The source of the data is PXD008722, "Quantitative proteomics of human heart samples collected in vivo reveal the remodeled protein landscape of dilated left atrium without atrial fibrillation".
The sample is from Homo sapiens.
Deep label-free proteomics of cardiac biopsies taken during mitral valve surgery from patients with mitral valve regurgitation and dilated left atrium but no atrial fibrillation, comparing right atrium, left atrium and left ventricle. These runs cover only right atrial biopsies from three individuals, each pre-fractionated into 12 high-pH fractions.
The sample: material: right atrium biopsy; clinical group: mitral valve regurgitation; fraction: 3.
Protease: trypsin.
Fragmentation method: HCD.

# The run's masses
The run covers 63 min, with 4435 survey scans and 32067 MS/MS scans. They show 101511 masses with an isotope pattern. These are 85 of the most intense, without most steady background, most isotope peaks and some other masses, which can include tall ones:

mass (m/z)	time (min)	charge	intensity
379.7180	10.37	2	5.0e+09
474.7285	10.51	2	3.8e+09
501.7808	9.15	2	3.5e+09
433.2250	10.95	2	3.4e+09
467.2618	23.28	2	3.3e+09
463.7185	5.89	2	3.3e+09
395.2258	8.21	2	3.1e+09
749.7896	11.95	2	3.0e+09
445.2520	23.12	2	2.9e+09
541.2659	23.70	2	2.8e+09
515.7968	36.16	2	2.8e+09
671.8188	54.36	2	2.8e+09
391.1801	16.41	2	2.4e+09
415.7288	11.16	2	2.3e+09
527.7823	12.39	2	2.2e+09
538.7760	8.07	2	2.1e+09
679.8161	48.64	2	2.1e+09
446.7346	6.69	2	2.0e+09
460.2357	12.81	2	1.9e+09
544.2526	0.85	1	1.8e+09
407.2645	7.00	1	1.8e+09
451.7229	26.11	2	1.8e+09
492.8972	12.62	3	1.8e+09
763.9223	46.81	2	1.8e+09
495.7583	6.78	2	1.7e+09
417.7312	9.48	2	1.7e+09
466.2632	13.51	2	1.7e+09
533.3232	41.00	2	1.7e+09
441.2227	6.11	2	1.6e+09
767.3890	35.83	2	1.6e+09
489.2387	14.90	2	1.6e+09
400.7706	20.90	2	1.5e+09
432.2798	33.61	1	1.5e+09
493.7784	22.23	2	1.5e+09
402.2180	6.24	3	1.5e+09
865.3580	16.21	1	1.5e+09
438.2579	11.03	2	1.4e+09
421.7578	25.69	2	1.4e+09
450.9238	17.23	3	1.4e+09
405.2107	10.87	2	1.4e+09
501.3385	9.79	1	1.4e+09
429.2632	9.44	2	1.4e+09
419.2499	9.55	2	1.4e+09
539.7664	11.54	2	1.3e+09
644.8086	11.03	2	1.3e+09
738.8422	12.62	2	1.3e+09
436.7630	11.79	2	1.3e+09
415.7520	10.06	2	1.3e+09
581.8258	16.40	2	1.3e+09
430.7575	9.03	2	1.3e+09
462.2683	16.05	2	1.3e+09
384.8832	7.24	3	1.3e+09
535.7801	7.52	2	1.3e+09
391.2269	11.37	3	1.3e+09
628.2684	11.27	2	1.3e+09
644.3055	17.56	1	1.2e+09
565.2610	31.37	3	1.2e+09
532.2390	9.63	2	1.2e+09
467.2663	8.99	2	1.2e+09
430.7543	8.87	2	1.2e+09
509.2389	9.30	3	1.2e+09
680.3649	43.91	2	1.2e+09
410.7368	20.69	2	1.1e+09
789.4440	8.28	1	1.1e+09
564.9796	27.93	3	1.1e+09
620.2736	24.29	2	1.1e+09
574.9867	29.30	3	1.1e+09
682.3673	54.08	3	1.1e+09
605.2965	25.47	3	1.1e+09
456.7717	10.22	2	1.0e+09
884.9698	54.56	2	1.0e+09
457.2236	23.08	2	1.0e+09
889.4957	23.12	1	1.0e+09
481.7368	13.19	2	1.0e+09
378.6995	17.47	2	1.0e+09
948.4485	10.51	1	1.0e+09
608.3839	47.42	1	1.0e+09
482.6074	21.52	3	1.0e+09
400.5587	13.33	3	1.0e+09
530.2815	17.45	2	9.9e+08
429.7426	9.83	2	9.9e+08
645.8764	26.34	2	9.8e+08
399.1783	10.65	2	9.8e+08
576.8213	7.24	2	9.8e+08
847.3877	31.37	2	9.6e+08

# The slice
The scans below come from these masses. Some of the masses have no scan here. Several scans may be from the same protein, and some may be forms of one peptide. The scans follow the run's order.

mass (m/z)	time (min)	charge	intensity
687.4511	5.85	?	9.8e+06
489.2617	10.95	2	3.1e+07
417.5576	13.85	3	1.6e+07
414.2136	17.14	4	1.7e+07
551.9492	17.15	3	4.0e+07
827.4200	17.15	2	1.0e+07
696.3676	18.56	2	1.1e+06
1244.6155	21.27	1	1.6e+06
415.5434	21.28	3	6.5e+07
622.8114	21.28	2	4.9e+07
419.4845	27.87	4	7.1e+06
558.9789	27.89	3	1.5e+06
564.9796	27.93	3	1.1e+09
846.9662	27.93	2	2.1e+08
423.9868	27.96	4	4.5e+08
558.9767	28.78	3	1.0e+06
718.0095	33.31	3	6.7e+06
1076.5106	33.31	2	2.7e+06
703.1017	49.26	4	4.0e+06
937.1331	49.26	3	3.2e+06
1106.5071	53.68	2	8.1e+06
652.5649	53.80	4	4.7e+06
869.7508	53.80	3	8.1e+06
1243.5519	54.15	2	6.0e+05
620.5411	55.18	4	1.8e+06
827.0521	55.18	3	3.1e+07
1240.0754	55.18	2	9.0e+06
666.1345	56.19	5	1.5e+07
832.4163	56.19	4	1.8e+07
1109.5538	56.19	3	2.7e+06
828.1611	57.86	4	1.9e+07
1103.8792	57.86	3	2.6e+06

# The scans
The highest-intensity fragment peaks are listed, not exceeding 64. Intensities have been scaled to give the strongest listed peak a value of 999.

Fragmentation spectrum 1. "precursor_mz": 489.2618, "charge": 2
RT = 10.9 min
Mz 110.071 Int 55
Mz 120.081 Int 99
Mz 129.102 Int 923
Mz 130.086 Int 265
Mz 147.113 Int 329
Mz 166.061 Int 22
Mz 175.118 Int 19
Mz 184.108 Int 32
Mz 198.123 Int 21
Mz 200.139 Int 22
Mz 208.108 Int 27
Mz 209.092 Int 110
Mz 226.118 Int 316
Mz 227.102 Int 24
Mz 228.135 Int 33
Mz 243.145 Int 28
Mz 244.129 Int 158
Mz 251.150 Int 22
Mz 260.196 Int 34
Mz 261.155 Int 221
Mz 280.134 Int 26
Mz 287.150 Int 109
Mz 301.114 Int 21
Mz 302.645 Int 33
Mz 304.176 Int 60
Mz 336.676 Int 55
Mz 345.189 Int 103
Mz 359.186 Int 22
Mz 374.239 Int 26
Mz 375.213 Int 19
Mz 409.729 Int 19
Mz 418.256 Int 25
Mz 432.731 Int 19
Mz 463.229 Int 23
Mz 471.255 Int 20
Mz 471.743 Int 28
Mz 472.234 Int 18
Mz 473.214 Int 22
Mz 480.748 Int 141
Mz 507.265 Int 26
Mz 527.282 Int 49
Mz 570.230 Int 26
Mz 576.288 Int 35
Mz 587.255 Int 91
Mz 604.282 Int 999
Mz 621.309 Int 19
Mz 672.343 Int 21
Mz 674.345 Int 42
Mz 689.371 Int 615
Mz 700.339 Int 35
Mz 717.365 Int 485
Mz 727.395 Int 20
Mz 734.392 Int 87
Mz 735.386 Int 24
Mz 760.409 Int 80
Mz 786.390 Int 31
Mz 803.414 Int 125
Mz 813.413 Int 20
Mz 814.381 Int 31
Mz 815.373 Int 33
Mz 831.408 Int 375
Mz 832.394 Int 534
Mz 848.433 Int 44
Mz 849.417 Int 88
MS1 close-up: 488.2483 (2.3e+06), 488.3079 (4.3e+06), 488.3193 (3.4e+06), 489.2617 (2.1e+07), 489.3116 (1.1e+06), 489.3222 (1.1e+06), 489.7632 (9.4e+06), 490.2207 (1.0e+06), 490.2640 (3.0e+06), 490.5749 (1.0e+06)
Sequence: FRADNLNK [very strong, 99%]
Source protein: Serine--tRNA ligase, cytoplasmic (SARS1, P49591)
Identified fragments: 120.081 F immonium, 129.102 y1-H2O, 130.086 y1-NH3, 147.113 y1, 200.139 internal NL-CO, 228.135 internal NL, 243.145 y2-H2O, 244.129 y2-NH3, 261.155 y2, 287.150 b2-NH3, 301.114 internal ADN, 302.645 b5 2+, 304.176 b2, 359.186 b6 2+, 374.239 y3, 375.213 b3, 471.255 y4-NH3, 472.234 b4-H2O, 473.214 b4-NH3, 480.748 prec-NH3 2+, 576.288 a5, 587.255 b5-NH3, 604.282 b5, 674.345 y6, 689.371 a6, 700.339 b6-NH3, 717.365 b6, 803.414 a7, 814.381 b7-NH3, 831.408 b7

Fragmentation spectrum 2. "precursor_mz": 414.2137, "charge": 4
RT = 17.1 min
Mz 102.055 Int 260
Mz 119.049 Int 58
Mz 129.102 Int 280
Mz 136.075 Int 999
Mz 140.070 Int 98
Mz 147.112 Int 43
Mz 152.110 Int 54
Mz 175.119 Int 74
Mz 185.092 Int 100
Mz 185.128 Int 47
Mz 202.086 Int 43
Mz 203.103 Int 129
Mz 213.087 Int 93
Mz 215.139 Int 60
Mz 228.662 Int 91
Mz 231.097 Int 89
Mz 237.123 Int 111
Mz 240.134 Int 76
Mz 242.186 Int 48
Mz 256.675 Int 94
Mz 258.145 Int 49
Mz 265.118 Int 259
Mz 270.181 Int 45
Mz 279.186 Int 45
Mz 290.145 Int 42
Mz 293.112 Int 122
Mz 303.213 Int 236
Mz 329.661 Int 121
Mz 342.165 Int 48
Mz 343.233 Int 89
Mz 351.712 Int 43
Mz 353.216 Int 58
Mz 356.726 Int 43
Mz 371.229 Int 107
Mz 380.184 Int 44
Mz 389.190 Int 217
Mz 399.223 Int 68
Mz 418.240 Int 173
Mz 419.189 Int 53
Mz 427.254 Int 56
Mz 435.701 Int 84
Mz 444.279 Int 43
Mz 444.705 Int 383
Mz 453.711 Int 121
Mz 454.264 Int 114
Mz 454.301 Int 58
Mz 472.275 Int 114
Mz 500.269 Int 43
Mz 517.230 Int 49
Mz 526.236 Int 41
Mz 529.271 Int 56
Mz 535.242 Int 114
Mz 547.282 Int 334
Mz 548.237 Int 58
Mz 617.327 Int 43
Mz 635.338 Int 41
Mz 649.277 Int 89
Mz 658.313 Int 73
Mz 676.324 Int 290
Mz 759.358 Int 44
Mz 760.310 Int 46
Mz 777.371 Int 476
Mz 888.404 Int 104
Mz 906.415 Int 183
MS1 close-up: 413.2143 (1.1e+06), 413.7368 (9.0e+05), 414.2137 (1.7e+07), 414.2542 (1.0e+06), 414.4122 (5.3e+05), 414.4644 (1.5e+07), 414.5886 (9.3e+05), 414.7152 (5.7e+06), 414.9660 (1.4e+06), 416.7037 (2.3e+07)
Sequence: IKELTYQ[Deamidated]TEEDRK [very strong, 98%]
Source protein: Myosin-7 (MYH7, P12883)
Identified fragments: 102.055 E immonium, 129.102 y1-H2O, 136.075 Y immonium, 147.112 y1, 152.110 y2 2+, 203.103 internal Q[Deamidated]T-CO, 213.087 internal Q[Deamidated]T-H2O, 215.139 internal LT, 231.097 internal Q[Deamidated]T, 237.123 internal TY-CO, 240.134 internal KE-H2O, 242.186 b2, 258.145 internal KE, 265.118 internal TY, 293.112 internal YQ[Deamidated], 303.213 y2, 329.661 y5-H2O 2+, 343.233 a3, 353.216 b3-H2O, 371.229 b3, 380.184 y6-H2O 2+, 389.190 y6 2+, 418.240 y3, 444.705 y7-H2O 2+, 453.711 y7 2+, 472.275 internal KELT, 526.236 y8-H2O 2+, 529.271 y4-H2O, 535.242 y8 2+, 547.282 y4, 658.313 y5-H2O, 676.324 y5, 759.358 y6-H2O, 777.371 y6, 888.404 y7-H2O, 906.415 y7

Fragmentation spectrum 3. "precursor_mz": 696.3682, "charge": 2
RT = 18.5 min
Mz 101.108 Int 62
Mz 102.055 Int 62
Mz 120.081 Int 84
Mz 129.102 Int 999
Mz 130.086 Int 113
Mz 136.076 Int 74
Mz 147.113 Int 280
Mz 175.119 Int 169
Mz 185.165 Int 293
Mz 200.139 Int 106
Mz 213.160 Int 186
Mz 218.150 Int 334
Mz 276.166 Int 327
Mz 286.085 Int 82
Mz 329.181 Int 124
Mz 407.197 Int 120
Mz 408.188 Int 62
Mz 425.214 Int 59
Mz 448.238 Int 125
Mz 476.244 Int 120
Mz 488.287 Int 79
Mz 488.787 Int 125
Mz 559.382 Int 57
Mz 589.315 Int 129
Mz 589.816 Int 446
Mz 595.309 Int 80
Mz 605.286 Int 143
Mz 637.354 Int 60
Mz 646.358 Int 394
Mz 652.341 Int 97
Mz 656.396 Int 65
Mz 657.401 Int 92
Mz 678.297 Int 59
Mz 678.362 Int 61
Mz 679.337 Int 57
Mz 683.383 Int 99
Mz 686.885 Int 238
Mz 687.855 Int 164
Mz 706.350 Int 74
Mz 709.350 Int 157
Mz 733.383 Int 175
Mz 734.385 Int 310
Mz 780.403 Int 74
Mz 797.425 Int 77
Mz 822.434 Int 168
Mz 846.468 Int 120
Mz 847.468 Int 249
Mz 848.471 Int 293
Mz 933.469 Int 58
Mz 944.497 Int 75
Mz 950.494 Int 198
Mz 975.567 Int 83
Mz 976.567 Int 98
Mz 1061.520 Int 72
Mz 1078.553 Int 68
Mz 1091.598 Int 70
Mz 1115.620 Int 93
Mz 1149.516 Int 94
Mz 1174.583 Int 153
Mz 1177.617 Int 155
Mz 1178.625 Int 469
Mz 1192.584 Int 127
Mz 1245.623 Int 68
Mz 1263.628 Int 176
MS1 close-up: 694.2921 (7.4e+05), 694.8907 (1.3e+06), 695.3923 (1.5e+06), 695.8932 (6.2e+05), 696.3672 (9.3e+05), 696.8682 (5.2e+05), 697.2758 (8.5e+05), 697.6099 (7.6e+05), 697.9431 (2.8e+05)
Sequence: KANQQLNFTEAK [very strong, 99%]
Source protein: Lymphatic vessel endothelial hyaluronic acid receptor 1 (LYVE1, Q9Y5Y7)
Identified fragments: 101.108 a1, 102.055 E immonium, 120.081 F immonium, 129.102 y1-H2O, 130.086 y1-NH3, 147.113 y1, 200.139 b2, 218.150 y2, 329.181 y3-H2O, 425.214 b4-NH3, 448.238 y4, 595.309 y5, 683.383 b6, 687.855 prec-NH3 2+, 709.350 y6, 780.403 b7-NH3, 797.425 b7, 822.434 y7, 933.469 y8-NH3, 944.497 b8, 950.494 y8, 1061.520 y9-NH3, 1078.553 y9, 1174.583 b10, 1192.584 y10, 1245.623 b11, 1263.628 y11

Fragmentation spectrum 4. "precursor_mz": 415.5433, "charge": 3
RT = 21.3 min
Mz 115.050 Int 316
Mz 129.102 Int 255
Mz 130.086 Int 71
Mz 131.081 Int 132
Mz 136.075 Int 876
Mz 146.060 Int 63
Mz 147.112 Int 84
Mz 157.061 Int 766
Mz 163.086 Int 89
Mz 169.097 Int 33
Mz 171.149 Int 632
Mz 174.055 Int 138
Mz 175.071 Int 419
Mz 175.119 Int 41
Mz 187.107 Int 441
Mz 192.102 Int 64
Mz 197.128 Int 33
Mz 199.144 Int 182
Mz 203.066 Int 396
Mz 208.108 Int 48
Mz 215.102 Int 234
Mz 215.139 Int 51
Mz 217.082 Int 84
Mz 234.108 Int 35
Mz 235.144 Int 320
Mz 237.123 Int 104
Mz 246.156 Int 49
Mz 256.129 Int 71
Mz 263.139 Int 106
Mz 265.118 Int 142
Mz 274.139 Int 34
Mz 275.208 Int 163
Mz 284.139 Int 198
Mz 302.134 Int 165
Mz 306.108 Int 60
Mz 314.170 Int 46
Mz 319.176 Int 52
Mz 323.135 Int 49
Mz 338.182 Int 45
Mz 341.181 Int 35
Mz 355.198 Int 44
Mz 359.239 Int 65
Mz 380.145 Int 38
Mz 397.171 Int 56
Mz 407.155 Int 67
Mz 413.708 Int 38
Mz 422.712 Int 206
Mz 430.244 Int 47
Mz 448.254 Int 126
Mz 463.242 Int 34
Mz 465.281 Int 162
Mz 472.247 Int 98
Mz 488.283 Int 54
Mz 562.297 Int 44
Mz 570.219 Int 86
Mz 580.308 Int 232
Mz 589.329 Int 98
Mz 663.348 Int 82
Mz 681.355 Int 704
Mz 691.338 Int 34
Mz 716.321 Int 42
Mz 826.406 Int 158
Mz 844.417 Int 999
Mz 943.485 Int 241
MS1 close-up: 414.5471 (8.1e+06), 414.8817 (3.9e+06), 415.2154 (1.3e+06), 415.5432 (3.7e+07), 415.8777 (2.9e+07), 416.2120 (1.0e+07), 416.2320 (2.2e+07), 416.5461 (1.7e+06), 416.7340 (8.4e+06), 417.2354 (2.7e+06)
Sequence: SDVVYTDW[Trp->Kynurenin]KK [strong, 90%]
Source protein: Alpha-1-acid glycoprotein 1 (ORM1, P02763)
Identified fragments: 129.102 y1-H2O, 130.086 y1-NH3, 136.075 Y immonium, 147.112 y1, 171.149 internal VV-CO, 175.071 a2, 187.107 internal DV-CO, 199.144 internal VV, 203.066 b2, 215.102 internal DV, 217.082 internal TD, 235.144 internal VY-CO, 237.123 internal YT-CO, 263.139 internal VY, 265.118 internal YT, 274.139 a3, 275.208 y2, 302.134 b3, 306.108 internal DW[Trp->Kynurenin], 314.170 internal DVV, 319.176 internal W[Trp->Kynurenin]K, 341.181 y5 2+, 380.145 internal YTD, 407.155 internal TDW[Trp->Kynurenin], 413.708 y6-H2O 2+, 422.712 y6 2+, 448.254 y3-NH3, 463.242 y7-H2O 2+, 465.281 y3, 472.247 y7 2+, 562.297 y4-H2O, 570.219 internal YTDW[Trp->Kynurenin], 580.308 y4, 663.348 y5-H2O, 681.355 y5, 826.406 y6-H2O, 844.417 y6, 943.485 y7

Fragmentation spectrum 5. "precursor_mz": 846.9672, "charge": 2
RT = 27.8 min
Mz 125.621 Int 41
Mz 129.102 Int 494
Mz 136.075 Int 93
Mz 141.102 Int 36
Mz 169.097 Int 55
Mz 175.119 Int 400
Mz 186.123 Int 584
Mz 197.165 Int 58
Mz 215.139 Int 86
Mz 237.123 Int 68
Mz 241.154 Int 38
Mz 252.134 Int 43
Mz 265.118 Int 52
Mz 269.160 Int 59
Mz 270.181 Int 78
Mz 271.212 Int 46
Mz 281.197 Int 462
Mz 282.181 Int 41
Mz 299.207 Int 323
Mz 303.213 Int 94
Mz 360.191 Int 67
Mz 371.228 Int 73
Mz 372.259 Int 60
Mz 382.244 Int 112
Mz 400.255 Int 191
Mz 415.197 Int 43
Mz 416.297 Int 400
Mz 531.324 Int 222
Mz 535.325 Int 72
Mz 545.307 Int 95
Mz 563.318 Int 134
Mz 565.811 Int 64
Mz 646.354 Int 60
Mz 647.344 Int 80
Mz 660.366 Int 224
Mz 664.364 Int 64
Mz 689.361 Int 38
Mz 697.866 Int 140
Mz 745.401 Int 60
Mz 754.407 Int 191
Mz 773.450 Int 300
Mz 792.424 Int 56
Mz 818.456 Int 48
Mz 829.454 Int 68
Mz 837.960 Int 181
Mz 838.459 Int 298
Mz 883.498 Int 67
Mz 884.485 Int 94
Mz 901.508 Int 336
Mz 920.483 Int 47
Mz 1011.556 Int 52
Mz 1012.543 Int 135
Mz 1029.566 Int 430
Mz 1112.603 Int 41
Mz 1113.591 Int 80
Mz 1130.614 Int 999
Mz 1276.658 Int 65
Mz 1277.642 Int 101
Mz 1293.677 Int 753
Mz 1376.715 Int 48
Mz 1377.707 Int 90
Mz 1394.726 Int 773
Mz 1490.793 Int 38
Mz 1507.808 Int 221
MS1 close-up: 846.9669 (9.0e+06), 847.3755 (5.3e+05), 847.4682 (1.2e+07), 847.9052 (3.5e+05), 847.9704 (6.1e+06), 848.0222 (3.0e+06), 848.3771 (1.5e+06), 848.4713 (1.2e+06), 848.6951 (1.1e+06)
Sequence: GKLTYTQQLEDLKR [very strong, 99%]
Source protein: Myosin-7 (MYH7, P12883)
Identified fragments: 136.075 Y immonium, 169.097 b2-NH3, 175.119 y1, 186.123 b2, 215.139 internal LT, 237.123 internal TY-CO, 265.118 internal TY, 271.212 a3, 281.197 b3-H2O, 282.181 b3-NH3, 299.207 b3, 303.213 y2, 372.259 a4, 382.244 b4-H2O, 400.255 b4, 416.297 y3, 531.324 y4, 535.325 a5, 545.307 b5-H2O, 563.318 b5, 565.811 y9 2+, 646.354 b6-H2O, 647.344 y10 2+, 660.366 y5, 664.364 b6, 697.866 y11 2+, 745.401 y12-H2O 2+, 754.407 y12 2+, 773.450 y6, 792.424 b7, 818.456 y13 2+, 837.960 prec-H2O 2+, 838.459 prec-NH3 2+, 883.498 y7-H2O, 884.485 y7-NH3, 901.508 y7, 920.483 b8, 1011.556 y8-H2O, 1012.543 y8-NH3, 1029.566 y8, 1112.603 y9-H2O, 1113.591 y9-NH3, 1130.614 y9, 1276.658 y10-NH3, 1277.642 b11, 1293.677 y10, 1376.715 y11-H2O, 1377.707 y11-NH3, 1394.726 y11, 1490.793 y12-NH3, 1507.808 y12

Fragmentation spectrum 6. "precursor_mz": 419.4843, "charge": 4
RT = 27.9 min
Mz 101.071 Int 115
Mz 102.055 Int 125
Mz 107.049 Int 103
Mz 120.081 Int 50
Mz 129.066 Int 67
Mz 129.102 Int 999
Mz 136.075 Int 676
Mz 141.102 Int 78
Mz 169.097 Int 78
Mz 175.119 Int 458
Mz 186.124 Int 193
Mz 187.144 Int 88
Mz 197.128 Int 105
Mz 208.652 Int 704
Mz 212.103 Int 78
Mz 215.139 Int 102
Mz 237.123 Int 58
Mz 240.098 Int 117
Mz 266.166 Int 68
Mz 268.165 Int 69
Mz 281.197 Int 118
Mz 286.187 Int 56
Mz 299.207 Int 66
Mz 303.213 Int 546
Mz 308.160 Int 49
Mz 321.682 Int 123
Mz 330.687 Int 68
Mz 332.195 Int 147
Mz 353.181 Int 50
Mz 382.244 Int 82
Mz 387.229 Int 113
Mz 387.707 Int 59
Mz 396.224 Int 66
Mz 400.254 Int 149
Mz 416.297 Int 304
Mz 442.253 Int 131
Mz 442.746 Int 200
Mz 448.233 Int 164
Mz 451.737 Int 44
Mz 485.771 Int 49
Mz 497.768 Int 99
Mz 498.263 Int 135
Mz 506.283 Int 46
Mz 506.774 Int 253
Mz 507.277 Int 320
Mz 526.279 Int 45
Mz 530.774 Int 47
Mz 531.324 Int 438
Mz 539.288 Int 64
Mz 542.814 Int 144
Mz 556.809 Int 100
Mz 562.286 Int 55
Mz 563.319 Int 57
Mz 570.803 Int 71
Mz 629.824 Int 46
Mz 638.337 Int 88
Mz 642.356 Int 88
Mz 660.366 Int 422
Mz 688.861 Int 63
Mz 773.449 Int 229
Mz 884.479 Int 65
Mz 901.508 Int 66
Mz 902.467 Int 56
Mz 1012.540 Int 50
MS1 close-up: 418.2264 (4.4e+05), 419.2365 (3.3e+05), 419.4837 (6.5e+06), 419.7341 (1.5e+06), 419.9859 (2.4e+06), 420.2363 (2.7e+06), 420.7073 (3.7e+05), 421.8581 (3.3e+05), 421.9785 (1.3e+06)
Compared with scan 5, the neutral mass is about 18.01 Da lighter. The peaks in common include scan 5's b5, y1, y2, y3, y4, y5, y6 and y7. Moved by the same mass, divided by the ion's charge: scan 5's b8 to 902.467, y9 2+ to 556.809, y10 2+ to 638.337, y11 2+ to 688.861.
Sequence: GKLTYT[Dehydrated]QQLEDLKR [strong, 85%]
Source protein: Myosin-7 (MYH7, P12883)
Identified fragments: 101.071 Q immonium, 102.055 E immonium, 136.075 Y immonium, 141.102 b3-H2O 2+, 169.097 b2-NH3, 175.119 y1, 186.124 b2, 187.144 internal LT-CO, 197.128 internal LT-H2O, 208.652 y3 2+, 212.103 internal T[Dehydrated]Q, 215.139 internal LT, 266.166 y4 2+, 281.197 b3-H2O, 286.187 y2-NH3, 299.207 b3, 303.213 y2, 321.682 y5-H2O 2+, 330.687 y5 2+, 382.244 b4-H2O, 387.229 y6 2+, 387.707 b7 2+, 400.254 b4, 416.297 y3, 442.253 y7-H2O 2+, 442.746 y7-NH3 2+, 451.737 b8 2+, 506.283 y8-H2O 2+, 506.774 y8-NH3 2+, 507.277 y8-NH3 2+ isotope, 531.324 y4, 556.809 y9 2+, 563.319 b5, 629.824 y10-NH3 2+, 638.337 y10 2+, 642.356 y5-H2O, 660.366 y5, 688.861 y11 2+, 773.449 y6, 901.508 y7, 902.467 b8, 1012.540 y8-NH3

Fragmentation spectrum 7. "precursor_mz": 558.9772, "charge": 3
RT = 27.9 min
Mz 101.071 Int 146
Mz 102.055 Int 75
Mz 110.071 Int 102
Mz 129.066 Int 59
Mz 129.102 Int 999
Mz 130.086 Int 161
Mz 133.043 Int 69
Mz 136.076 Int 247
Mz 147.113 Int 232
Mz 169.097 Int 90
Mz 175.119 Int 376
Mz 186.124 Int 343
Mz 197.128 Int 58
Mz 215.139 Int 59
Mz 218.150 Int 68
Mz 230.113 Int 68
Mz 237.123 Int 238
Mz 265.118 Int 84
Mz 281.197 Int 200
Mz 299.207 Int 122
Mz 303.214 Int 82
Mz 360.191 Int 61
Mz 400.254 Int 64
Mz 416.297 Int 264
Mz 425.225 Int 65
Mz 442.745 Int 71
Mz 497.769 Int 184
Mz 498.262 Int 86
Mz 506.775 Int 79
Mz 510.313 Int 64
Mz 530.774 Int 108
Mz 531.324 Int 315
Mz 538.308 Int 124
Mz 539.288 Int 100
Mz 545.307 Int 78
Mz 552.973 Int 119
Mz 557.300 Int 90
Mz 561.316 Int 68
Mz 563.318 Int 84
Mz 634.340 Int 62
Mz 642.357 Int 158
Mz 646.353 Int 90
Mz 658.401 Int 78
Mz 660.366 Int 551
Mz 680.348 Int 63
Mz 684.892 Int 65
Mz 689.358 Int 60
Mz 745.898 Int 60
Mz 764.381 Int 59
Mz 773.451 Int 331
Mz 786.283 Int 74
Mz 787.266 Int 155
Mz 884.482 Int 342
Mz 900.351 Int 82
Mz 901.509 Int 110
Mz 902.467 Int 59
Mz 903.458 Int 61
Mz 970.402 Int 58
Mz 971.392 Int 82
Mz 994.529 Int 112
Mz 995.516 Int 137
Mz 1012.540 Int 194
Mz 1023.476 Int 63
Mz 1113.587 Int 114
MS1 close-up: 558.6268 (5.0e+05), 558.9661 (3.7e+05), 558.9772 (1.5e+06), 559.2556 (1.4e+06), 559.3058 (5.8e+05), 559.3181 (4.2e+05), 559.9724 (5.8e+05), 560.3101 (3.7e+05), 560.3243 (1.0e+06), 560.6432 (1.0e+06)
Sequence: no confident match

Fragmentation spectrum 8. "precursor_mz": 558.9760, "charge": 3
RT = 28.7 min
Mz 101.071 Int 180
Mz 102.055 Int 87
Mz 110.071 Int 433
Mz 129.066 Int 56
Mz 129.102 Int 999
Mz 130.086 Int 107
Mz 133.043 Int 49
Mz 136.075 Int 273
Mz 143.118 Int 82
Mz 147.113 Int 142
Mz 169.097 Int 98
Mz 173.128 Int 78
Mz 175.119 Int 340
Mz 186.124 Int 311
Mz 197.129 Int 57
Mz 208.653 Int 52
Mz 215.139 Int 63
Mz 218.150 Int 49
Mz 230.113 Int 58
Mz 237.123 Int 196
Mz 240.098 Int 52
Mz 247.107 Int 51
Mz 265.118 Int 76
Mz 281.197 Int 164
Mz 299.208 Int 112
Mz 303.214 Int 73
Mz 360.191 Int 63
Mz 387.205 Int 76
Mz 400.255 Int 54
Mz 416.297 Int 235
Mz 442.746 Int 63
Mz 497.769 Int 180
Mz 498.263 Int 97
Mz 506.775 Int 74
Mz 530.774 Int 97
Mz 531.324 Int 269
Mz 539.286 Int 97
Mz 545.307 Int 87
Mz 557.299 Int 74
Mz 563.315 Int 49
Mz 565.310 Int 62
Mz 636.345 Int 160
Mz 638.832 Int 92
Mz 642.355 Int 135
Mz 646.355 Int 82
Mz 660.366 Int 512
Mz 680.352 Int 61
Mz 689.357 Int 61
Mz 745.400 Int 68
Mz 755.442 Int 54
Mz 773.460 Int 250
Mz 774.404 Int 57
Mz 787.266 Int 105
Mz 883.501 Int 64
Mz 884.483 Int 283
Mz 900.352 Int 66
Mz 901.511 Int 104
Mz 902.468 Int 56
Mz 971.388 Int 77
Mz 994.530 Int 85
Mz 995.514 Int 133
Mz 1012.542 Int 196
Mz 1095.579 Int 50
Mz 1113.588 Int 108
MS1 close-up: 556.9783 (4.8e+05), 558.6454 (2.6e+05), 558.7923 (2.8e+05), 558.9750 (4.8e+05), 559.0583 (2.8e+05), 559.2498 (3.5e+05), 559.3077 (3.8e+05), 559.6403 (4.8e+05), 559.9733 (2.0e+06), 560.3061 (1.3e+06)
Same neutral mass as scan 6, at another charge. The peaks in common include scan 6's b8, y1, y2, y3, y3 2+, y4, y5 and y7.
Sequence: GKLTYT[Dehydrated]QQLEDLKR [strong, 85%]
Source protein: Myosin-7 (MYH7, P12883)
Identified fragments: 101.071 Q immonium, 102.055 E immonium, 136.075 Y immonium, 169.097 b2-NH3, 175.119 y1, 186.124 b2, 197.129 internal LT-H2O, 208.653 y3 2+, 215.139 internal LT, 237.123 internal TY-CO, 247.107 internal YT[Dehydrated], 265.118 internal TY, 281.197 b3-H2O, 299.208 b3, 303.214 y2, 400.255 b4, 416.297 y3, 442.746 y7-NH3 2+, 506.775 y8-NH3 2+, 531.324 y4, 545.307 b5-H2O, 563.315 b5, 642.355 y5-H2O, 646.355 b6, 660.366 y5, 680.352 y11-NH3 2+, 745.400 y12 2+, 755.442 y6-H2O, 883.501 y7-H2O, 884.483 y7-NH3, 901.511 y7, 902.468 b8, 1012.542 y8-NH3, 1095.579 y9-NH3

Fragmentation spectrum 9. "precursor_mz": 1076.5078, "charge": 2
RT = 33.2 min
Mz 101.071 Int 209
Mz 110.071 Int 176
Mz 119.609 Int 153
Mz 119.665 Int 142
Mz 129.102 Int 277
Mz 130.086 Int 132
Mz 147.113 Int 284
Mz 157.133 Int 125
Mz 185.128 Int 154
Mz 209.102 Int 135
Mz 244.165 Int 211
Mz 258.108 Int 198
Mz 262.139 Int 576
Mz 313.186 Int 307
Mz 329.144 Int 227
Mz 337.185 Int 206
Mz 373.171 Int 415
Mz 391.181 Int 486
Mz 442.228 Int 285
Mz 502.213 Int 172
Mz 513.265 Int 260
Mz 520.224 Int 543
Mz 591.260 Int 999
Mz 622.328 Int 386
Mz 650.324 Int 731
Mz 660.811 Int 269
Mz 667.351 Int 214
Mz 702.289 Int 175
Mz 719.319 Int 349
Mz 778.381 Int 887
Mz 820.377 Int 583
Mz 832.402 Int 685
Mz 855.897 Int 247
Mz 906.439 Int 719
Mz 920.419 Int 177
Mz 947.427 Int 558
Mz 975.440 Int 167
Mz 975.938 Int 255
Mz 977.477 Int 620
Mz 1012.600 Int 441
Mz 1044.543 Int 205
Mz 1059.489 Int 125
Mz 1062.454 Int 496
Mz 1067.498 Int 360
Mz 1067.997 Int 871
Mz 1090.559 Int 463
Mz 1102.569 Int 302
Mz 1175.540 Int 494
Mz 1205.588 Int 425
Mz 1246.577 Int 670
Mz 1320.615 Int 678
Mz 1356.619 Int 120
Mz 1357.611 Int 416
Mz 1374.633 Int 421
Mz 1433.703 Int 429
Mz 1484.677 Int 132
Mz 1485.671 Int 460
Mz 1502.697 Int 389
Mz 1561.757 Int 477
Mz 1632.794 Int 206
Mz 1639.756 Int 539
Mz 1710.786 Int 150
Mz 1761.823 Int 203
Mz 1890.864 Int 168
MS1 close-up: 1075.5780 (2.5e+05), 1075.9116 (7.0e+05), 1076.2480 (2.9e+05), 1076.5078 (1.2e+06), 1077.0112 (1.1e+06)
Sequence: ALQEAHQQALDDLQAEEDK [very strong, 99%]
Source protein: Myosin-7 (MYH7, P12883) (or a close relative)
Identified fragments: 101.071 Q immonium, 110.071 H immonium, 129.102 y1-H2O, 130.086 y1-NH3, 147.113 y1, 157.133 a2, 185.128 b2, 209.102 internal AH, 258.108 internal QE, 262.139 y2, 313.186 b3, 329.144 internal QEA, 373.171 y3-H2O, 391.181 y3, 442.228 b4, 502.213 y4-H2O, 513.265 b5, 520.224 y4, 591.260 y5, 622.328 a6, 650.324 b6, 660.811 b12 2+, 702.289 y6-NH3, 719.319 y6, 778.381 b7, 820.377 y14 2+, 832.402 y7, 855.897 y15 2+, 906.439 b8, 920.419 y16 2+, 947.427 y8, 975.440 y17-H2O 2+, 975.938 y17-NH3 2+, 977.477 b9, 1062.454 y9, 1067.498 prec-H2O 2+, 1067.997 prec-NH3 2+, 1090.559 b10, 1175.540 y10, 1205.588 b11, 1246.577 y11, 1320.615 b12, 1356.619 y12-H2O, 1357.611 y12-NH3, 1374.633 y12, 1433.703 b13, 1484.677 y13-H2O, 1485.671 y13-NH3, 1502.697 y13, 1561.757 b14, 1632.794 b15, 1639.756 y14, 1710.786 y15, 1761.823 b16, 1890.864 b17

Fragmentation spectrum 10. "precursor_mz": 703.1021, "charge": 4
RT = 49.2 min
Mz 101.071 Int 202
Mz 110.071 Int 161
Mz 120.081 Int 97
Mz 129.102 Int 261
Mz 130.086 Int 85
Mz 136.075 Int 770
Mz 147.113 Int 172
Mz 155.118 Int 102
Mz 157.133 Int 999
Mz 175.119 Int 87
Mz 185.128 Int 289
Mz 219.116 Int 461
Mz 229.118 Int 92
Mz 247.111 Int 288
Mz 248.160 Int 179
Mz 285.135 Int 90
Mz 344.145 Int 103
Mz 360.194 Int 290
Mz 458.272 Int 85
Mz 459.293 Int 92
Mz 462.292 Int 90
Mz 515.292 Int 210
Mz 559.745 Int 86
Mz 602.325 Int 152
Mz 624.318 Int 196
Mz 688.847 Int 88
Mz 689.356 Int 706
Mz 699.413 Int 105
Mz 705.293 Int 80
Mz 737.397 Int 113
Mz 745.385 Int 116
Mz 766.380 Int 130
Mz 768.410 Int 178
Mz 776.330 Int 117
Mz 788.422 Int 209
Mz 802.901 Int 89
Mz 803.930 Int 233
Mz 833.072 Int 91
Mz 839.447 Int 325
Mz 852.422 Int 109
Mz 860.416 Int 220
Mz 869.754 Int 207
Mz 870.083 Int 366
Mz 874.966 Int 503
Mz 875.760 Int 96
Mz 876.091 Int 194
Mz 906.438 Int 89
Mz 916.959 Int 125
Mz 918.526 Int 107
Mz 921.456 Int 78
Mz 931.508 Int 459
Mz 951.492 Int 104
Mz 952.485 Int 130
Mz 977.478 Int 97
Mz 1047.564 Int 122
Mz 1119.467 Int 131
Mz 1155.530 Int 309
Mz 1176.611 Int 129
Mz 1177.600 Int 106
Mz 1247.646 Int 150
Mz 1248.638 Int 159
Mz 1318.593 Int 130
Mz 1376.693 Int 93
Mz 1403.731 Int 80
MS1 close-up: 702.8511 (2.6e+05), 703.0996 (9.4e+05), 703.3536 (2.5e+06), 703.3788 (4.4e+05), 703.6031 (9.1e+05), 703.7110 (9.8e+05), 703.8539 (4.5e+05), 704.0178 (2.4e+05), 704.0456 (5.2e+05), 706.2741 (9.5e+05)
Relative to scan 9, this peptide measures about 657.38 Da heavier. Recurring here: scan 9's b2, b8, b9 and y1. Moved by the same mass: that scan's y6 to 1376.693 (y12 here).
Sequence: ALQEAHQQALDDLQ[Deamidated]AEEDKVNTLTK [very strong, 99%]
Source protein: Myosin-7 (MYH7, P12883)
Identified fragments: 101.071 Q immonium, 110.071 H immonium, 129.102 y1-H2O, 130.086 y1-NH3, 147.113 y1, 157.133 a2, 185.128 b2, 248.160 y2, 344.145 internal LDD, 462.292 y4, 688.847 y12 2+, 745.385 y13 2+, 766.380 y20 3+, 802.901 y14 2+, 833.072 y22 3+, 860.416 y15 2+, 875.760 y23 3+, 876.091 y23 3+ isotope, 906.438 b8, 916.959 y16 2+, 918.526 y8, 952.485 y17 2+, 977.478 b9, 1047.564 y9, 1176.611 y10, 1247.646 y11, 1376.693 y12

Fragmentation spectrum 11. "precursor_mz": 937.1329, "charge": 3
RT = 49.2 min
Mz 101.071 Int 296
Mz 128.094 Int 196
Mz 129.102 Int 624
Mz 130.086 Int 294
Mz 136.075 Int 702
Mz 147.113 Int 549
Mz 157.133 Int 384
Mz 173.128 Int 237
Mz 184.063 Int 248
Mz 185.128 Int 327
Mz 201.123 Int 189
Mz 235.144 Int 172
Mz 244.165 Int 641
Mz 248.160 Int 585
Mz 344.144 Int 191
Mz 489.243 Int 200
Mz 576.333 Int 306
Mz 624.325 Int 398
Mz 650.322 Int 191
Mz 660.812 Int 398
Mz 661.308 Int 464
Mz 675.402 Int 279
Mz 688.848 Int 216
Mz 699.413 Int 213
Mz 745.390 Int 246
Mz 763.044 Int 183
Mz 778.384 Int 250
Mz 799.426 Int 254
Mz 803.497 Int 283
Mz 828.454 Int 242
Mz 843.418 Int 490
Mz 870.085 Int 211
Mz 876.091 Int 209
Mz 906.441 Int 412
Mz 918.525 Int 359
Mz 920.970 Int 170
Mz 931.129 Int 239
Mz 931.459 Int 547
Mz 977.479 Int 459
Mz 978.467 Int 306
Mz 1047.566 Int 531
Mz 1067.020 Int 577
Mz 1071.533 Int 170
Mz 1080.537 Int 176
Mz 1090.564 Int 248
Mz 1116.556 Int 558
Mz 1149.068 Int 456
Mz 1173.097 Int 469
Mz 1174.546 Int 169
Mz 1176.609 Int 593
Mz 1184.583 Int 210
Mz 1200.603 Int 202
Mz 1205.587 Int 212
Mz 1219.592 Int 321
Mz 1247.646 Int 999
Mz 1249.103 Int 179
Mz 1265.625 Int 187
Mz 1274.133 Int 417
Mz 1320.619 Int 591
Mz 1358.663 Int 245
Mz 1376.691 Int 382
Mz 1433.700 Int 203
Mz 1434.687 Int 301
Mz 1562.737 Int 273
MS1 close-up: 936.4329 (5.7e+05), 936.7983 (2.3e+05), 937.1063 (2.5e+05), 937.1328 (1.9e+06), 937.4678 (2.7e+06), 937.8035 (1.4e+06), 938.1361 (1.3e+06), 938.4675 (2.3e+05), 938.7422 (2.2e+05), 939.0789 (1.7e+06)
Same neutral mass as scan 10, in a different charge state and at about the same time. The peaks in common include scan 10's y2, y8, y9, y10, y11, y12, y12 2+ and y13 2+.
Sequence: ALQEAHQQALDDLQ[Deamidated]AEEDKVNTLTK [very strong, 99%]
Source protein: Myosin-7 (MYH7, P12883)
Identified fragments: 101.071 Q immonium, 129.102 y1-H2O, 130.086 y1-NH3, 147.113 y1, 157.133 a2, 185.128 b2, 248.160 y2, 344.144 internal LDD, 489.243 b9 2+, 576.333 y5, 624.325 y11 2+, 650.322 b6, 660.812 b12 2+, 661.308 b12 2+ isotope, 675.402 y6, 688.848 y12 2+, 745.390 y13 2+, 778.384 b7, 803.497 y7, 906.441 b8, 918.525 y8, 931.129 prec-H2O 3+, 931.459 prec-NH3 3+, 977.479 b9, 1047.566 y9, 1071.533 y19-H2O 2+, 1080.537 y19 2+, 1090.564 b10, 1149.068 y20 2+, 1174.546 b21 2+, 1176.609 y10, 1184.583 y21 2+, 1205.587 b11, 1247.646 y11, 1249.103 y22 2+, 1320.619 b12, 1376.691 y12, 1433.700 b13, 1562.737 b14

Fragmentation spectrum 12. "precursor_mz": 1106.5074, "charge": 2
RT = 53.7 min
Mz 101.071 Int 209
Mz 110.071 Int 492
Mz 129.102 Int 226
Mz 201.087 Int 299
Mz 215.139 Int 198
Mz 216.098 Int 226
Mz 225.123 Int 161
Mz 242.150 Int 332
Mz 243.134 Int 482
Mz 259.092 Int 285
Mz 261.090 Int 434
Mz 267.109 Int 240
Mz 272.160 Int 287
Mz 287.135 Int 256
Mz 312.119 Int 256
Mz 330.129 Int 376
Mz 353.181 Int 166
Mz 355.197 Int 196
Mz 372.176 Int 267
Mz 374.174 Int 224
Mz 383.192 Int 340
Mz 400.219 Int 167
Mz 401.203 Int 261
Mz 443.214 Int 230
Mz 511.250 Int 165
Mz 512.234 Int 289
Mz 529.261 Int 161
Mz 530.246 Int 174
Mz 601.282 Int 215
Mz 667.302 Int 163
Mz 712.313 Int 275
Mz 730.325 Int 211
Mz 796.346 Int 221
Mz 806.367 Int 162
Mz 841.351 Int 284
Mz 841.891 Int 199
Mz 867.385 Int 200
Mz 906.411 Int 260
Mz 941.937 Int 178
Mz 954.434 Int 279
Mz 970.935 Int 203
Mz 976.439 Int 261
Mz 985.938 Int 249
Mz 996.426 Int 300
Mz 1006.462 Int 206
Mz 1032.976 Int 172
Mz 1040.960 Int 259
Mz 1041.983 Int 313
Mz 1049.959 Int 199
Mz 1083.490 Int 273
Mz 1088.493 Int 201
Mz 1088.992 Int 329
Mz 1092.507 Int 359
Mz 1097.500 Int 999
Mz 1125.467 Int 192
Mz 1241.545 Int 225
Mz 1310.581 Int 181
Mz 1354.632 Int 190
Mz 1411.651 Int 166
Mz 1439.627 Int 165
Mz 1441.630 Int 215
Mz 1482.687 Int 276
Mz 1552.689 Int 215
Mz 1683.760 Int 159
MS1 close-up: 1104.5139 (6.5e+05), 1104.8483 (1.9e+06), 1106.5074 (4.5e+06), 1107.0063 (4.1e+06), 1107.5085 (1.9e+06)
Sequence: unassigned

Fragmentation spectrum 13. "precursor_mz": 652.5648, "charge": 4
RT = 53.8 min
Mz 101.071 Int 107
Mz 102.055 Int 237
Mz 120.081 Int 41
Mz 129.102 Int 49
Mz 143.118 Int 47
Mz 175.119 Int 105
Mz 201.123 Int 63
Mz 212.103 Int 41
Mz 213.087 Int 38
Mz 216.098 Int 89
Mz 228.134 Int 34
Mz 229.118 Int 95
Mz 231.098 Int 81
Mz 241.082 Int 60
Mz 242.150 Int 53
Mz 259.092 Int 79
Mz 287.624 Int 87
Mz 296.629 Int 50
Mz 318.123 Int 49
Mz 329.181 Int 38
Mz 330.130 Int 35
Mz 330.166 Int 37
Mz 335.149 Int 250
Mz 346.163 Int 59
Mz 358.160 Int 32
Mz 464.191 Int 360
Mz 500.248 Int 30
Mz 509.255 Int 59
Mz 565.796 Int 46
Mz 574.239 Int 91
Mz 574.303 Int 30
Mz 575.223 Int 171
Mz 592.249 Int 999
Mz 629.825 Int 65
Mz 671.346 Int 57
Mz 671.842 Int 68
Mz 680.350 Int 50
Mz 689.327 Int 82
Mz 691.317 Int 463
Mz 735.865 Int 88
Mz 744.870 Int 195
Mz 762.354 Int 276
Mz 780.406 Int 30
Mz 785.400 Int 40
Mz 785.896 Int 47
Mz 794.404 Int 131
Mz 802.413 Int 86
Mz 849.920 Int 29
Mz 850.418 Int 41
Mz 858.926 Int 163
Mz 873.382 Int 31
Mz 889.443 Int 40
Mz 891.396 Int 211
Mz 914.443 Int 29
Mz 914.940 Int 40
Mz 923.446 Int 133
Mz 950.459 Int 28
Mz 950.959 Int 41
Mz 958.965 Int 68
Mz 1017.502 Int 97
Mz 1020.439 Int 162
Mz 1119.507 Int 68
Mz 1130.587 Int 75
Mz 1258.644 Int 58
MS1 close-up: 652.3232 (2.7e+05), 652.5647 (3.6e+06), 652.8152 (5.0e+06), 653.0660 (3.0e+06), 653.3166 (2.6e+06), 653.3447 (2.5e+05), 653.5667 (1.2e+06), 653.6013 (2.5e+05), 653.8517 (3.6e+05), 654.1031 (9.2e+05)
Sequence: KKMDADLSQLQTEVEEAVQEC[Carbamidomethyl]R [very strong, 99%]
Source protein: Myosin-7 (MYH7, P12883)
Identified fragments: 101.071 Q immonium, 102.055 E immonium, 129.102 b2 2+, 175.119 y1, 201.123 internal LS, 213.087 internal TE-H2O, 216.098 internal SQ, 228.134 internal VQ, 229.118 internal DL, 231.098 internal TE, 241.082 internal EE-H2O, 242.150 internal QL, 259.092 internal EE, 287.624 y4-H2O 2+, 296.629 y4 2+, 318.123 y2-NH3, 329.181 internal LSQ, 330.130 internal EEA, 330.166 internal TEV, 335.149 y2, 346.163 y5 2+, 358.160 internal EVE, 464.191 y3, 500.248 b9-H2O 2+, 509.255 b9 2+, 565.796 b10 2+, 574.239 y4-H2O, 574.303 b5, 575.223 y4-NH3, 592.249 y4, 629.825 b11 2+, 671.346 b12-H2O 2+, 671.842 b12-NH3 2+, 680.350 b12 2+, 689.327 b6, 691.317 y5, 735.865 b13-H2O 2+, 744.870 b13 2+, 762.354 y6, 785.896 b14-NH3 2+, 794.404 b14 2+, 802.413 b7, 849.920 b15-H2O 2+, 850.418 b15-NH3 2+, 858.926 b15 2+, 873.382 y7-H2O, 889.443 b8, 891.396 y7, 914.443 b16-H2O 2+, 914.940 b16-NH3 2+, 923.446 b16 2+, 950.459 b17-NH3 2+, 950.959 y16-H2O 2+, 958.965 b17 2+, 1017.502 b9, 1020.439 y8, 1119.507 y9, 1130.587 b10, 1258.644 b11

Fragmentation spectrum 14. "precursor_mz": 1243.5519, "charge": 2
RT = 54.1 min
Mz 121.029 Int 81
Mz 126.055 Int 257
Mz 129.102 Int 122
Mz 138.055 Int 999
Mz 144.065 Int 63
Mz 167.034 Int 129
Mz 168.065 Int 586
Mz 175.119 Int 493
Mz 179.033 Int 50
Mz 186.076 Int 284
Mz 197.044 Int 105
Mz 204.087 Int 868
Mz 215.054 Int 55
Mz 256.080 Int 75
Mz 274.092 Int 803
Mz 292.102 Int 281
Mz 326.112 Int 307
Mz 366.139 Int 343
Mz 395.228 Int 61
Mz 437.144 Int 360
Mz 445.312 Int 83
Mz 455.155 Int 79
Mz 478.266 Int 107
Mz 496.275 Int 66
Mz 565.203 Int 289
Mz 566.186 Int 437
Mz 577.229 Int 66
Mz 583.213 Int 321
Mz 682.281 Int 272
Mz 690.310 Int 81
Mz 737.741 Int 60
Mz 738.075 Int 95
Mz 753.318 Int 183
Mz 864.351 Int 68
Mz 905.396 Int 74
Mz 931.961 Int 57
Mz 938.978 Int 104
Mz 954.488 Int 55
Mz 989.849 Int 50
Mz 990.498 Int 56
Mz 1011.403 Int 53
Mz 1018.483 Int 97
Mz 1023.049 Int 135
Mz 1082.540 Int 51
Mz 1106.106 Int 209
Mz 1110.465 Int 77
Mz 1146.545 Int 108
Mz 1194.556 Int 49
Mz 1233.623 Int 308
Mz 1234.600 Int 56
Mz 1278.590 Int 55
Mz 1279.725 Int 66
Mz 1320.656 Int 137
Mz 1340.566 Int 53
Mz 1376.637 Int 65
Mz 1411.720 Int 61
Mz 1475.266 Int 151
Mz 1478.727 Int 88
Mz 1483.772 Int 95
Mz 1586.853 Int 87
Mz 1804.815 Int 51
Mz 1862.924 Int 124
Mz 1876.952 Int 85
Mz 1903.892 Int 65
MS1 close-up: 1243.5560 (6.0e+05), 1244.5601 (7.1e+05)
Sequence: KM[Oxidation]DADLSQLQTEVEEAVQEC[Trioxidation]R [strong, 90%]
Source protein: Myosin-7 (MYH7, P12883)
Identified fragments: 175.119 y1, 326.112 y2, 437.144 y3-H2O, 455.155 y3, 565.203 y4-H2O, 566.186 y4-NH3, 577.229 b5, 583.213 y4, 682.281 y5, 690.310 b6, 753.318 y6, 864.351 y7-H2O, 905.396 b8, 954.488 b9-CH4SO, 1011.403 y8, 1018.483 b9, 1082.540 b10-CH4SO, 1110.465 y9, 1146.545 b10, 1340.566 y11, 1376.637 b12, 1804.815 b16, 1903.892 b17

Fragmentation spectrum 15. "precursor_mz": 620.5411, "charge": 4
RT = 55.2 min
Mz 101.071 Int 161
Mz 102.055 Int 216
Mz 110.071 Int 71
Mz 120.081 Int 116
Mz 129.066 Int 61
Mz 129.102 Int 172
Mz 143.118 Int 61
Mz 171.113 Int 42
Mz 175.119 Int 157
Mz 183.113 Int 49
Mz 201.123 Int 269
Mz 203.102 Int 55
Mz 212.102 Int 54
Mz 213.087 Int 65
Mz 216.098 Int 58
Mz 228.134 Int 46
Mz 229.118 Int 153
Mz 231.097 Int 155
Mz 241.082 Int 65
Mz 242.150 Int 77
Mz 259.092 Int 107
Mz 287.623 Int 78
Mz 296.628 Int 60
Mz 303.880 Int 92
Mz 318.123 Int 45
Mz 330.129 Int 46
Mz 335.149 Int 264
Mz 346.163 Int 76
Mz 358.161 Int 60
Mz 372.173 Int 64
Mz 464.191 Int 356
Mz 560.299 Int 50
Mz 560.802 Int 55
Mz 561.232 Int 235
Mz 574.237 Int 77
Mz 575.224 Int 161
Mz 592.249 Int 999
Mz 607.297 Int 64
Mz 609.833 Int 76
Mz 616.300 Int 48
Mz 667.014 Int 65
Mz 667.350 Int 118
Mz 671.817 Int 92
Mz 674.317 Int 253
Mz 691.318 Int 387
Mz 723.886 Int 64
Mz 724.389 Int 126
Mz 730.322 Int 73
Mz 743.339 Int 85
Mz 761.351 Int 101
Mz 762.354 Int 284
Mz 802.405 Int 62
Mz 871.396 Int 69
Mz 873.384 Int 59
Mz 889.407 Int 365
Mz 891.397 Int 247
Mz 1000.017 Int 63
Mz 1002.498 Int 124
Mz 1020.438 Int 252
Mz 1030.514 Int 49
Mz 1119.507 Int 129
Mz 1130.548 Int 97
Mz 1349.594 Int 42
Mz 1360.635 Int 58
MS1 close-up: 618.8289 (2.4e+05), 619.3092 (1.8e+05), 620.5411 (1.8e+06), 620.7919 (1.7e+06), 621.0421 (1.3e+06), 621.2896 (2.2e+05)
Compared with scan 13, the neutral mass is about 128.09 Da lighter. Shared peaks include scan 13's y4, y4 2+, y5, y5 2+, y6, y7, y8 and y9. Shifted by that mass: that scan's b6 to 561.232 (b5 here), b7 to 674.317 (b6 here), b8 to 761.351 (b7 here), b9 to 889.407 (b8 here), b10 to 1002.498 (b9 here).
Sequence: KMDADLSQLQTEVEEAVQEC[Carbamidomethyl]R [very strong, 99%]
Source protein: Myosin-7 (MYH7, P12883)
Identified fragments: 101.071 Q immonium, 102.055 E immonium, 143.118 internal AV-CO, 171.113 internal AV, 175.119 y1, 183.113 internal LS-H2O, 201.123 internal LS, 203.102 internal TE-CO, 213.087 internal TE-H2O, 216.098 internal SQ, 228.134 internal VQ, 229.118 internal DL, 231.097 internal TE, 241.082 internal EE-H2O, 242.150 internal QL, 259.092 internal EE, 287.623 y4-H2O 2+, 296.628 y4 2+, 318.123 y2-NH3, 330.129 internal EEA, 335.149 y2, 346.163 y5 2+, 358.161 internal EVE, 372.173 b7-H2O 2+, 464.191 y3, 561.232 b5, 574.237 y4-H2O, 575.224 y4-NH3, 592.249 y4, 607.297 b11-H2O 2+, 616.300 b11 2+, 671.817 b12-H2O 2+, 674.317 b6, 691.318 y5, 730.322 y12-H2O 2+, 743.339 b7-H2O, 761.351 b7, 762.354 y6, 871.396 b8-H2O, 873.384 y7-H2O, 889.407 b8, 891.397 y7, 1002.498 b9, 1020.438 y8, 1119.507 y9, 1130.548 b10, 1349.594 y11, 1360.635 b12

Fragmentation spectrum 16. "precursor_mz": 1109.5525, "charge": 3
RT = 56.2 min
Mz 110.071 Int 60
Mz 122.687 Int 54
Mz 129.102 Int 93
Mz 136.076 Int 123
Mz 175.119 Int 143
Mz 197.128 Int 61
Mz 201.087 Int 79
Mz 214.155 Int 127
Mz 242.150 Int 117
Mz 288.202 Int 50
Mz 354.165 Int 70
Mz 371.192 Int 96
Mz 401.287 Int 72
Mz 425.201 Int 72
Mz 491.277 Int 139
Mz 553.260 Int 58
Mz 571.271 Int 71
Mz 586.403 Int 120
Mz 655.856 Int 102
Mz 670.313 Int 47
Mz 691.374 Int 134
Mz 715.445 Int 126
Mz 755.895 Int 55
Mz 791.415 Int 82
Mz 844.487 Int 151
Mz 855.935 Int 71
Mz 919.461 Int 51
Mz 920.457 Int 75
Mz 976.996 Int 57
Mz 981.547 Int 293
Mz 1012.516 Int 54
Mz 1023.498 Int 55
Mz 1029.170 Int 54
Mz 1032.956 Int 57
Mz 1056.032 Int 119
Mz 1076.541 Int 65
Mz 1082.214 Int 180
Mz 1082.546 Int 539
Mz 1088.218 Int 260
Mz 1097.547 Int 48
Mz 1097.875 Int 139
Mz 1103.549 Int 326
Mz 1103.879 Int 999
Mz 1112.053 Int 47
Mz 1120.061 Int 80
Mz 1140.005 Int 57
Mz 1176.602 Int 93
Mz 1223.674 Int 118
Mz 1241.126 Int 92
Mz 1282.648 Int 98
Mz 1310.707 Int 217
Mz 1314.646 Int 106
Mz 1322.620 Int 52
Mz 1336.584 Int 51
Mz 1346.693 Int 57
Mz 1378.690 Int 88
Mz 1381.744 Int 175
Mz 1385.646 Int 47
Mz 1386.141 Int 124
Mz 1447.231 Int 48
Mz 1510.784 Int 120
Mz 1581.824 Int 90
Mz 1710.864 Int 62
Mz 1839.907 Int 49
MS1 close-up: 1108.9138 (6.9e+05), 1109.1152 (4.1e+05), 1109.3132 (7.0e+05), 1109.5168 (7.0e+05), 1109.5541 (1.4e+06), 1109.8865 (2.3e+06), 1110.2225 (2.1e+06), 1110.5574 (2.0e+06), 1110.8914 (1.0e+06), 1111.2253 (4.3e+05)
Sequence: QLEAEKM[Oxidation]ELQSALEEAEASLEHEEGKILR [very strong, 99%]
Source protein: Myosin-7 (MYH7, P12883)
Identified fragments: 110.071 H immonium, 175.119 y1, 201.087 internal EA, 214.155 a2, 242.150 b2, 288.202 y2, 354.165 b3-NH3, 371.192 b3, 401.287 y3, 425.201 b4-NH3, 491.277 y8 2+, 553.260 b5-H2O, 571.271 b5, 586.403 y5, 655.856 y11 2+, 691.374 y12 2+, 715.445 y6, 755.895 y13 2+, 791.415 y14 2+, 844.487 y7, 855.935 y15 2+, 920.457 y16 2+, 976.996 y17 2+, 981.547 y8, 1012.516 y18 2+, 1029.170 y27 3+, 1056.032 y19 2+, 1088.218 prec-CH4SO 3+, 1103.549 prec-H2O 3+, 1103.879 prec-NH3 3+, 1120.061 y20 2+, 1176.602 y21 2+, 1223.674 y10, 1241.126 y22 2+, 1282.648 y23-CH4SO 2+, 1310.707 y11, 1314.646 y23 2+, 1346.693 y24-CH4SO 2+, 1378.690 y24 2+, 1381.744 y12, 1510.784 y13, 1581.824 y14, 1710.864 y15, 1839.907 y16

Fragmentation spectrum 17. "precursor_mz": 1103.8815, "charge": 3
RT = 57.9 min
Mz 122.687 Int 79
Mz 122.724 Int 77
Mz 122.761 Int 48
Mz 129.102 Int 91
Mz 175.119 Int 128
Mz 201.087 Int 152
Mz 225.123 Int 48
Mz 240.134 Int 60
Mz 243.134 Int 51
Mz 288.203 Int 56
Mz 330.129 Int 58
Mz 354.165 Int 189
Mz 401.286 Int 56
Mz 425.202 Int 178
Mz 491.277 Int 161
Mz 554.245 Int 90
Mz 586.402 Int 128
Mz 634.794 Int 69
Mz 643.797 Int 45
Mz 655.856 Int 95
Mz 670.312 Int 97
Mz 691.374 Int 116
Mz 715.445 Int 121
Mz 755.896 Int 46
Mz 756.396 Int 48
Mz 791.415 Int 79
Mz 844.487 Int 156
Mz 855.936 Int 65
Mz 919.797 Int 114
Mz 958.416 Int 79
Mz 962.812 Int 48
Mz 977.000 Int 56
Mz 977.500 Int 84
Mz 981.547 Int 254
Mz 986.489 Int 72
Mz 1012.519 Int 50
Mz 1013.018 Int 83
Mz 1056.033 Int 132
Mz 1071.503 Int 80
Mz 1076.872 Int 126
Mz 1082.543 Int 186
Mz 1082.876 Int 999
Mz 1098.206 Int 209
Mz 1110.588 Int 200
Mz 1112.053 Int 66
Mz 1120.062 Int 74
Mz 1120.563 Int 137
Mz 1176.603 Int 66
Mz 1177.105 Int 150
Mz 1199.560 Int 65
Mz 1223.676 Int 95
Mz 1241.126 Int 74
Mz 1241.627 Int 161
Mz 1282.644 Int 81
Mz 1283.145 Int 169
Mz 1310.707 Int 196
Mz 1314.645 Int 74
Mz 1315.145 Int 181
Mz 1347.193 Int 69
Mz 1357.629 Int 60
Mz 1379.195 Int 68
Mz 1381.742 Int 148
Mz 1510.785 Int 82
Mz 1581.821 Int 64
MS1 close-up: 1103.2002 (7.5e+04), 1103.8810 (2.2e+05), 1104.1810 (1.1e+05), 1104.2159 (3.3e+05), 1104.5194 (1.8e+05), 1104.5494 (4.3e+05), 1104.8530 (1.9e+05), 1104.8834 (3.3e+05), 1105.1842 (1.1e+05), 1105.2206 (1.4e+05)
Against scan 16, the neutral mass is about 17.01 Da lighter. The peaks in common include that scan's y15 2+, y17 2+, y18 2+, y19 2+, y20 2+, y21 2+, y22 2+ and y23 2+. Shifted by that mass: that scan's b5 to 554.245.
Sequence: [Gln->pyro-Glu]-QLEAEKM[Oxidation]ELQSALEEAEASLEHEEGKILR [very strong, 99%]
Source protein: Myosin-7 (MYH7, P12883)
Identified fragments: 175.119 y1, 201.087 internal EA, 225.123 b2, 243.134 internal LE, 288.203 y2, 330.129 internal EAE, 354.165 b3, 401.286 y3, 425.202 b4, 491.277 y8 2+, 554.245 b5, 586.402 y5, 634.794 b11-H2O 2+, 643.797 b11 2+, 655.856 y11 2+, 670.312 b12-H2O 2+, 691.374 y12 2+, 715.445 y6, 755.896 y13 2+, 756.396 y13 2+ isotope, 791.415 y14 2+, 844.487 y7, 855.936 y15 2+, 958.416 b8, 977.000 y17 2+, 977.500 y17 2+ isotope, 981.547 y8, 1012.519 y18 2+, 1013.018 y18 2+ isotope, 1056.033 y19 2+, 1071.503 b9, 1082.543 prec-CH4SO 3+, 1098.206 prec-NH3 3+, 1110.588 y9, 1120.062 y20 2+, 1120.563 y20 2+ isotope, 1176.603 y21 2+, 1177.105 y21 2+ isotope, 1199.560 b10, 1223.676 y10, 1241.126 y22 2+, 1241.627 y22 2+ isotope, 1282.644 y23-CH4SO 2+, 1283.145 y23-CH4SO 2+ isotope, 1310.707 y11, 1314.645 y23 2+, 1315.145 y23 2+ isotope, 1357.629 b12, 1381.742 y12, 1510.785 y13, 1581.821 y14

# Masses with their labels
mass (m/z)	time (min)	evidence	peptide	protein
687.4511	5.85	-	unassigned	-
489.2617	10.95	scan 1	FRADNLNK	SARS1
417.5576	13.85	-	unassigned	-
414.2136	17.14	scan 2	IKELTYQ[Deamidated]TEEDRK	MYH7
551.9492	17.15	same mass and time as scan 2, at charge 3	IKELTYQ[Deamidated]TEEDRK	MYH7
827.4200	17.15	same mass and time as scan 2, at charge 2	IKELTYQ[Deamidated]TEEDRK	MYH7
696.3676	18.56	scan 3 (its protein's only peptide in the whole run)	KANQQLNFTEAK	LYVE1 (rests on one peptide)
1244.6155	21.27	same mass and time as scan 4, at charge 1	SDVVYTDW[Trp->Kynurenin]KK	ORM1
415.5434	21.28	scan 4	SDVVYTDW[Trp->Kynurenin]KK	ORM1
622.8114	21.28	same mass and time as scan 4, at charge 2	SDVVYTDW[Trp->Kynurenin]KK	ORM1
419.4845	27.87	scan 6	GKLTYT[Dehydrated]QQLEDLKR	MYH7
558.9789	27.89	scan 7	unassigned	-
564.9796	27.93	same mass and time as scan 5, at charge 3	GKLTYTQQLEDLKR	MYH7
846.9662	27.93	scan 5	GKLTYTQQLEDLKR	MYH7
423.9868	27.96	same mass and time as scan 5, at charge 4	GKLTYTQQLEDLKR	MYH7
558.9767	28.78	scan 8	GKLTYT[Dehydrated]QQLEDLKR	MYH7
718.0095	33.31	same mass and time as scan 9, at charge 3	ALQEAHQQALDDLQAEEDK	MYH7 (or a close relative)
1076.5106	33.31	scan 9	ALQEAHQQALDDLQAEEDK	MYH7 (or a close relative)
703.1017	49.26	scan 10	ALQEAHQQALDDLQ[Deamidated]AEEDKVNTLTK	MYH7
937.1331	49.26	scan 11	ALQEAHQQALDDLQ[Deamidated]AEEDKVNTLTK	MYH7
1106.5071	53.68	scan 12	unassigned	-
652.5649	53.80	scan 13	KKMDADLSQLQTEVEEAVQEC[Carbamidomethyl]R	MYH7
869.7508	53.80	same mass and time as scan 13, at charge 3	KKMDADLSQLQTEVEEAVQEC[Carbamidomethyl]R	MYH7
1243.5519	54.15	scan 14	KM[Oxidation]DADLSQLQTEVEEAVQEC[Trioxidation]R	MYH7
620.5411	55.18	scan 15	KMDADLSQLQTEVEEAVQEC[Carbamidomethyl]R	MYH7
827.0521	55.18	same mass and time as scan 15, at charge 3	KMDADLSQLQTEVEEAVQEC[Carbamidomethyl]R	MYH7
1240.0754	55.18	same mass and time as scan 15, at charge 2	KMDADLSQLQTEVEEAVQEC[Carbamidomethyl]R	MYH7
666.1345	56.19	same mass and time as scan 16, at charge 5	QLEAEKM[Oxidation]ELQSALEEAEASLEHEEGKILR	MYH7
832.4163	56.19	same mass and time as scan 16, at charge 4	QLEAEKM[Oxidation]ELQSALEEAEASLEHEEGKILR	MYH7
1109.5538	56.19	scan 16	QLEAEKM[Oxidation]ELQSALEEAEASLEHEEGKILR	MYH7
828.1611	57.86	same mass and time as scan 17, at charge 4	[Gln->pyro-Glu]-QLEAEKM[Oxidation]ELQSALEEAEASLEHEEGKILR	MYH7
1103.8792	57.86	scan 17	[Gln->pyro-Glu]-QLEAEKM[Oxidation]ELQSALEEAEASLEHEEGKILR	MYH7

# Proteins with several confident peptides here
- Scans 2, 5, 6, 8, 9, 10, 11, 13, 14, 15, 16 and 17: 7 peptides of Myosin-7 (MYH7, P12883). These scans cover residues 998-1022, 1304-1317, 1532-1560, 1728-1749 and 1847-1859 of its 1935 residues. 1 of the peptides could also come from a close relative.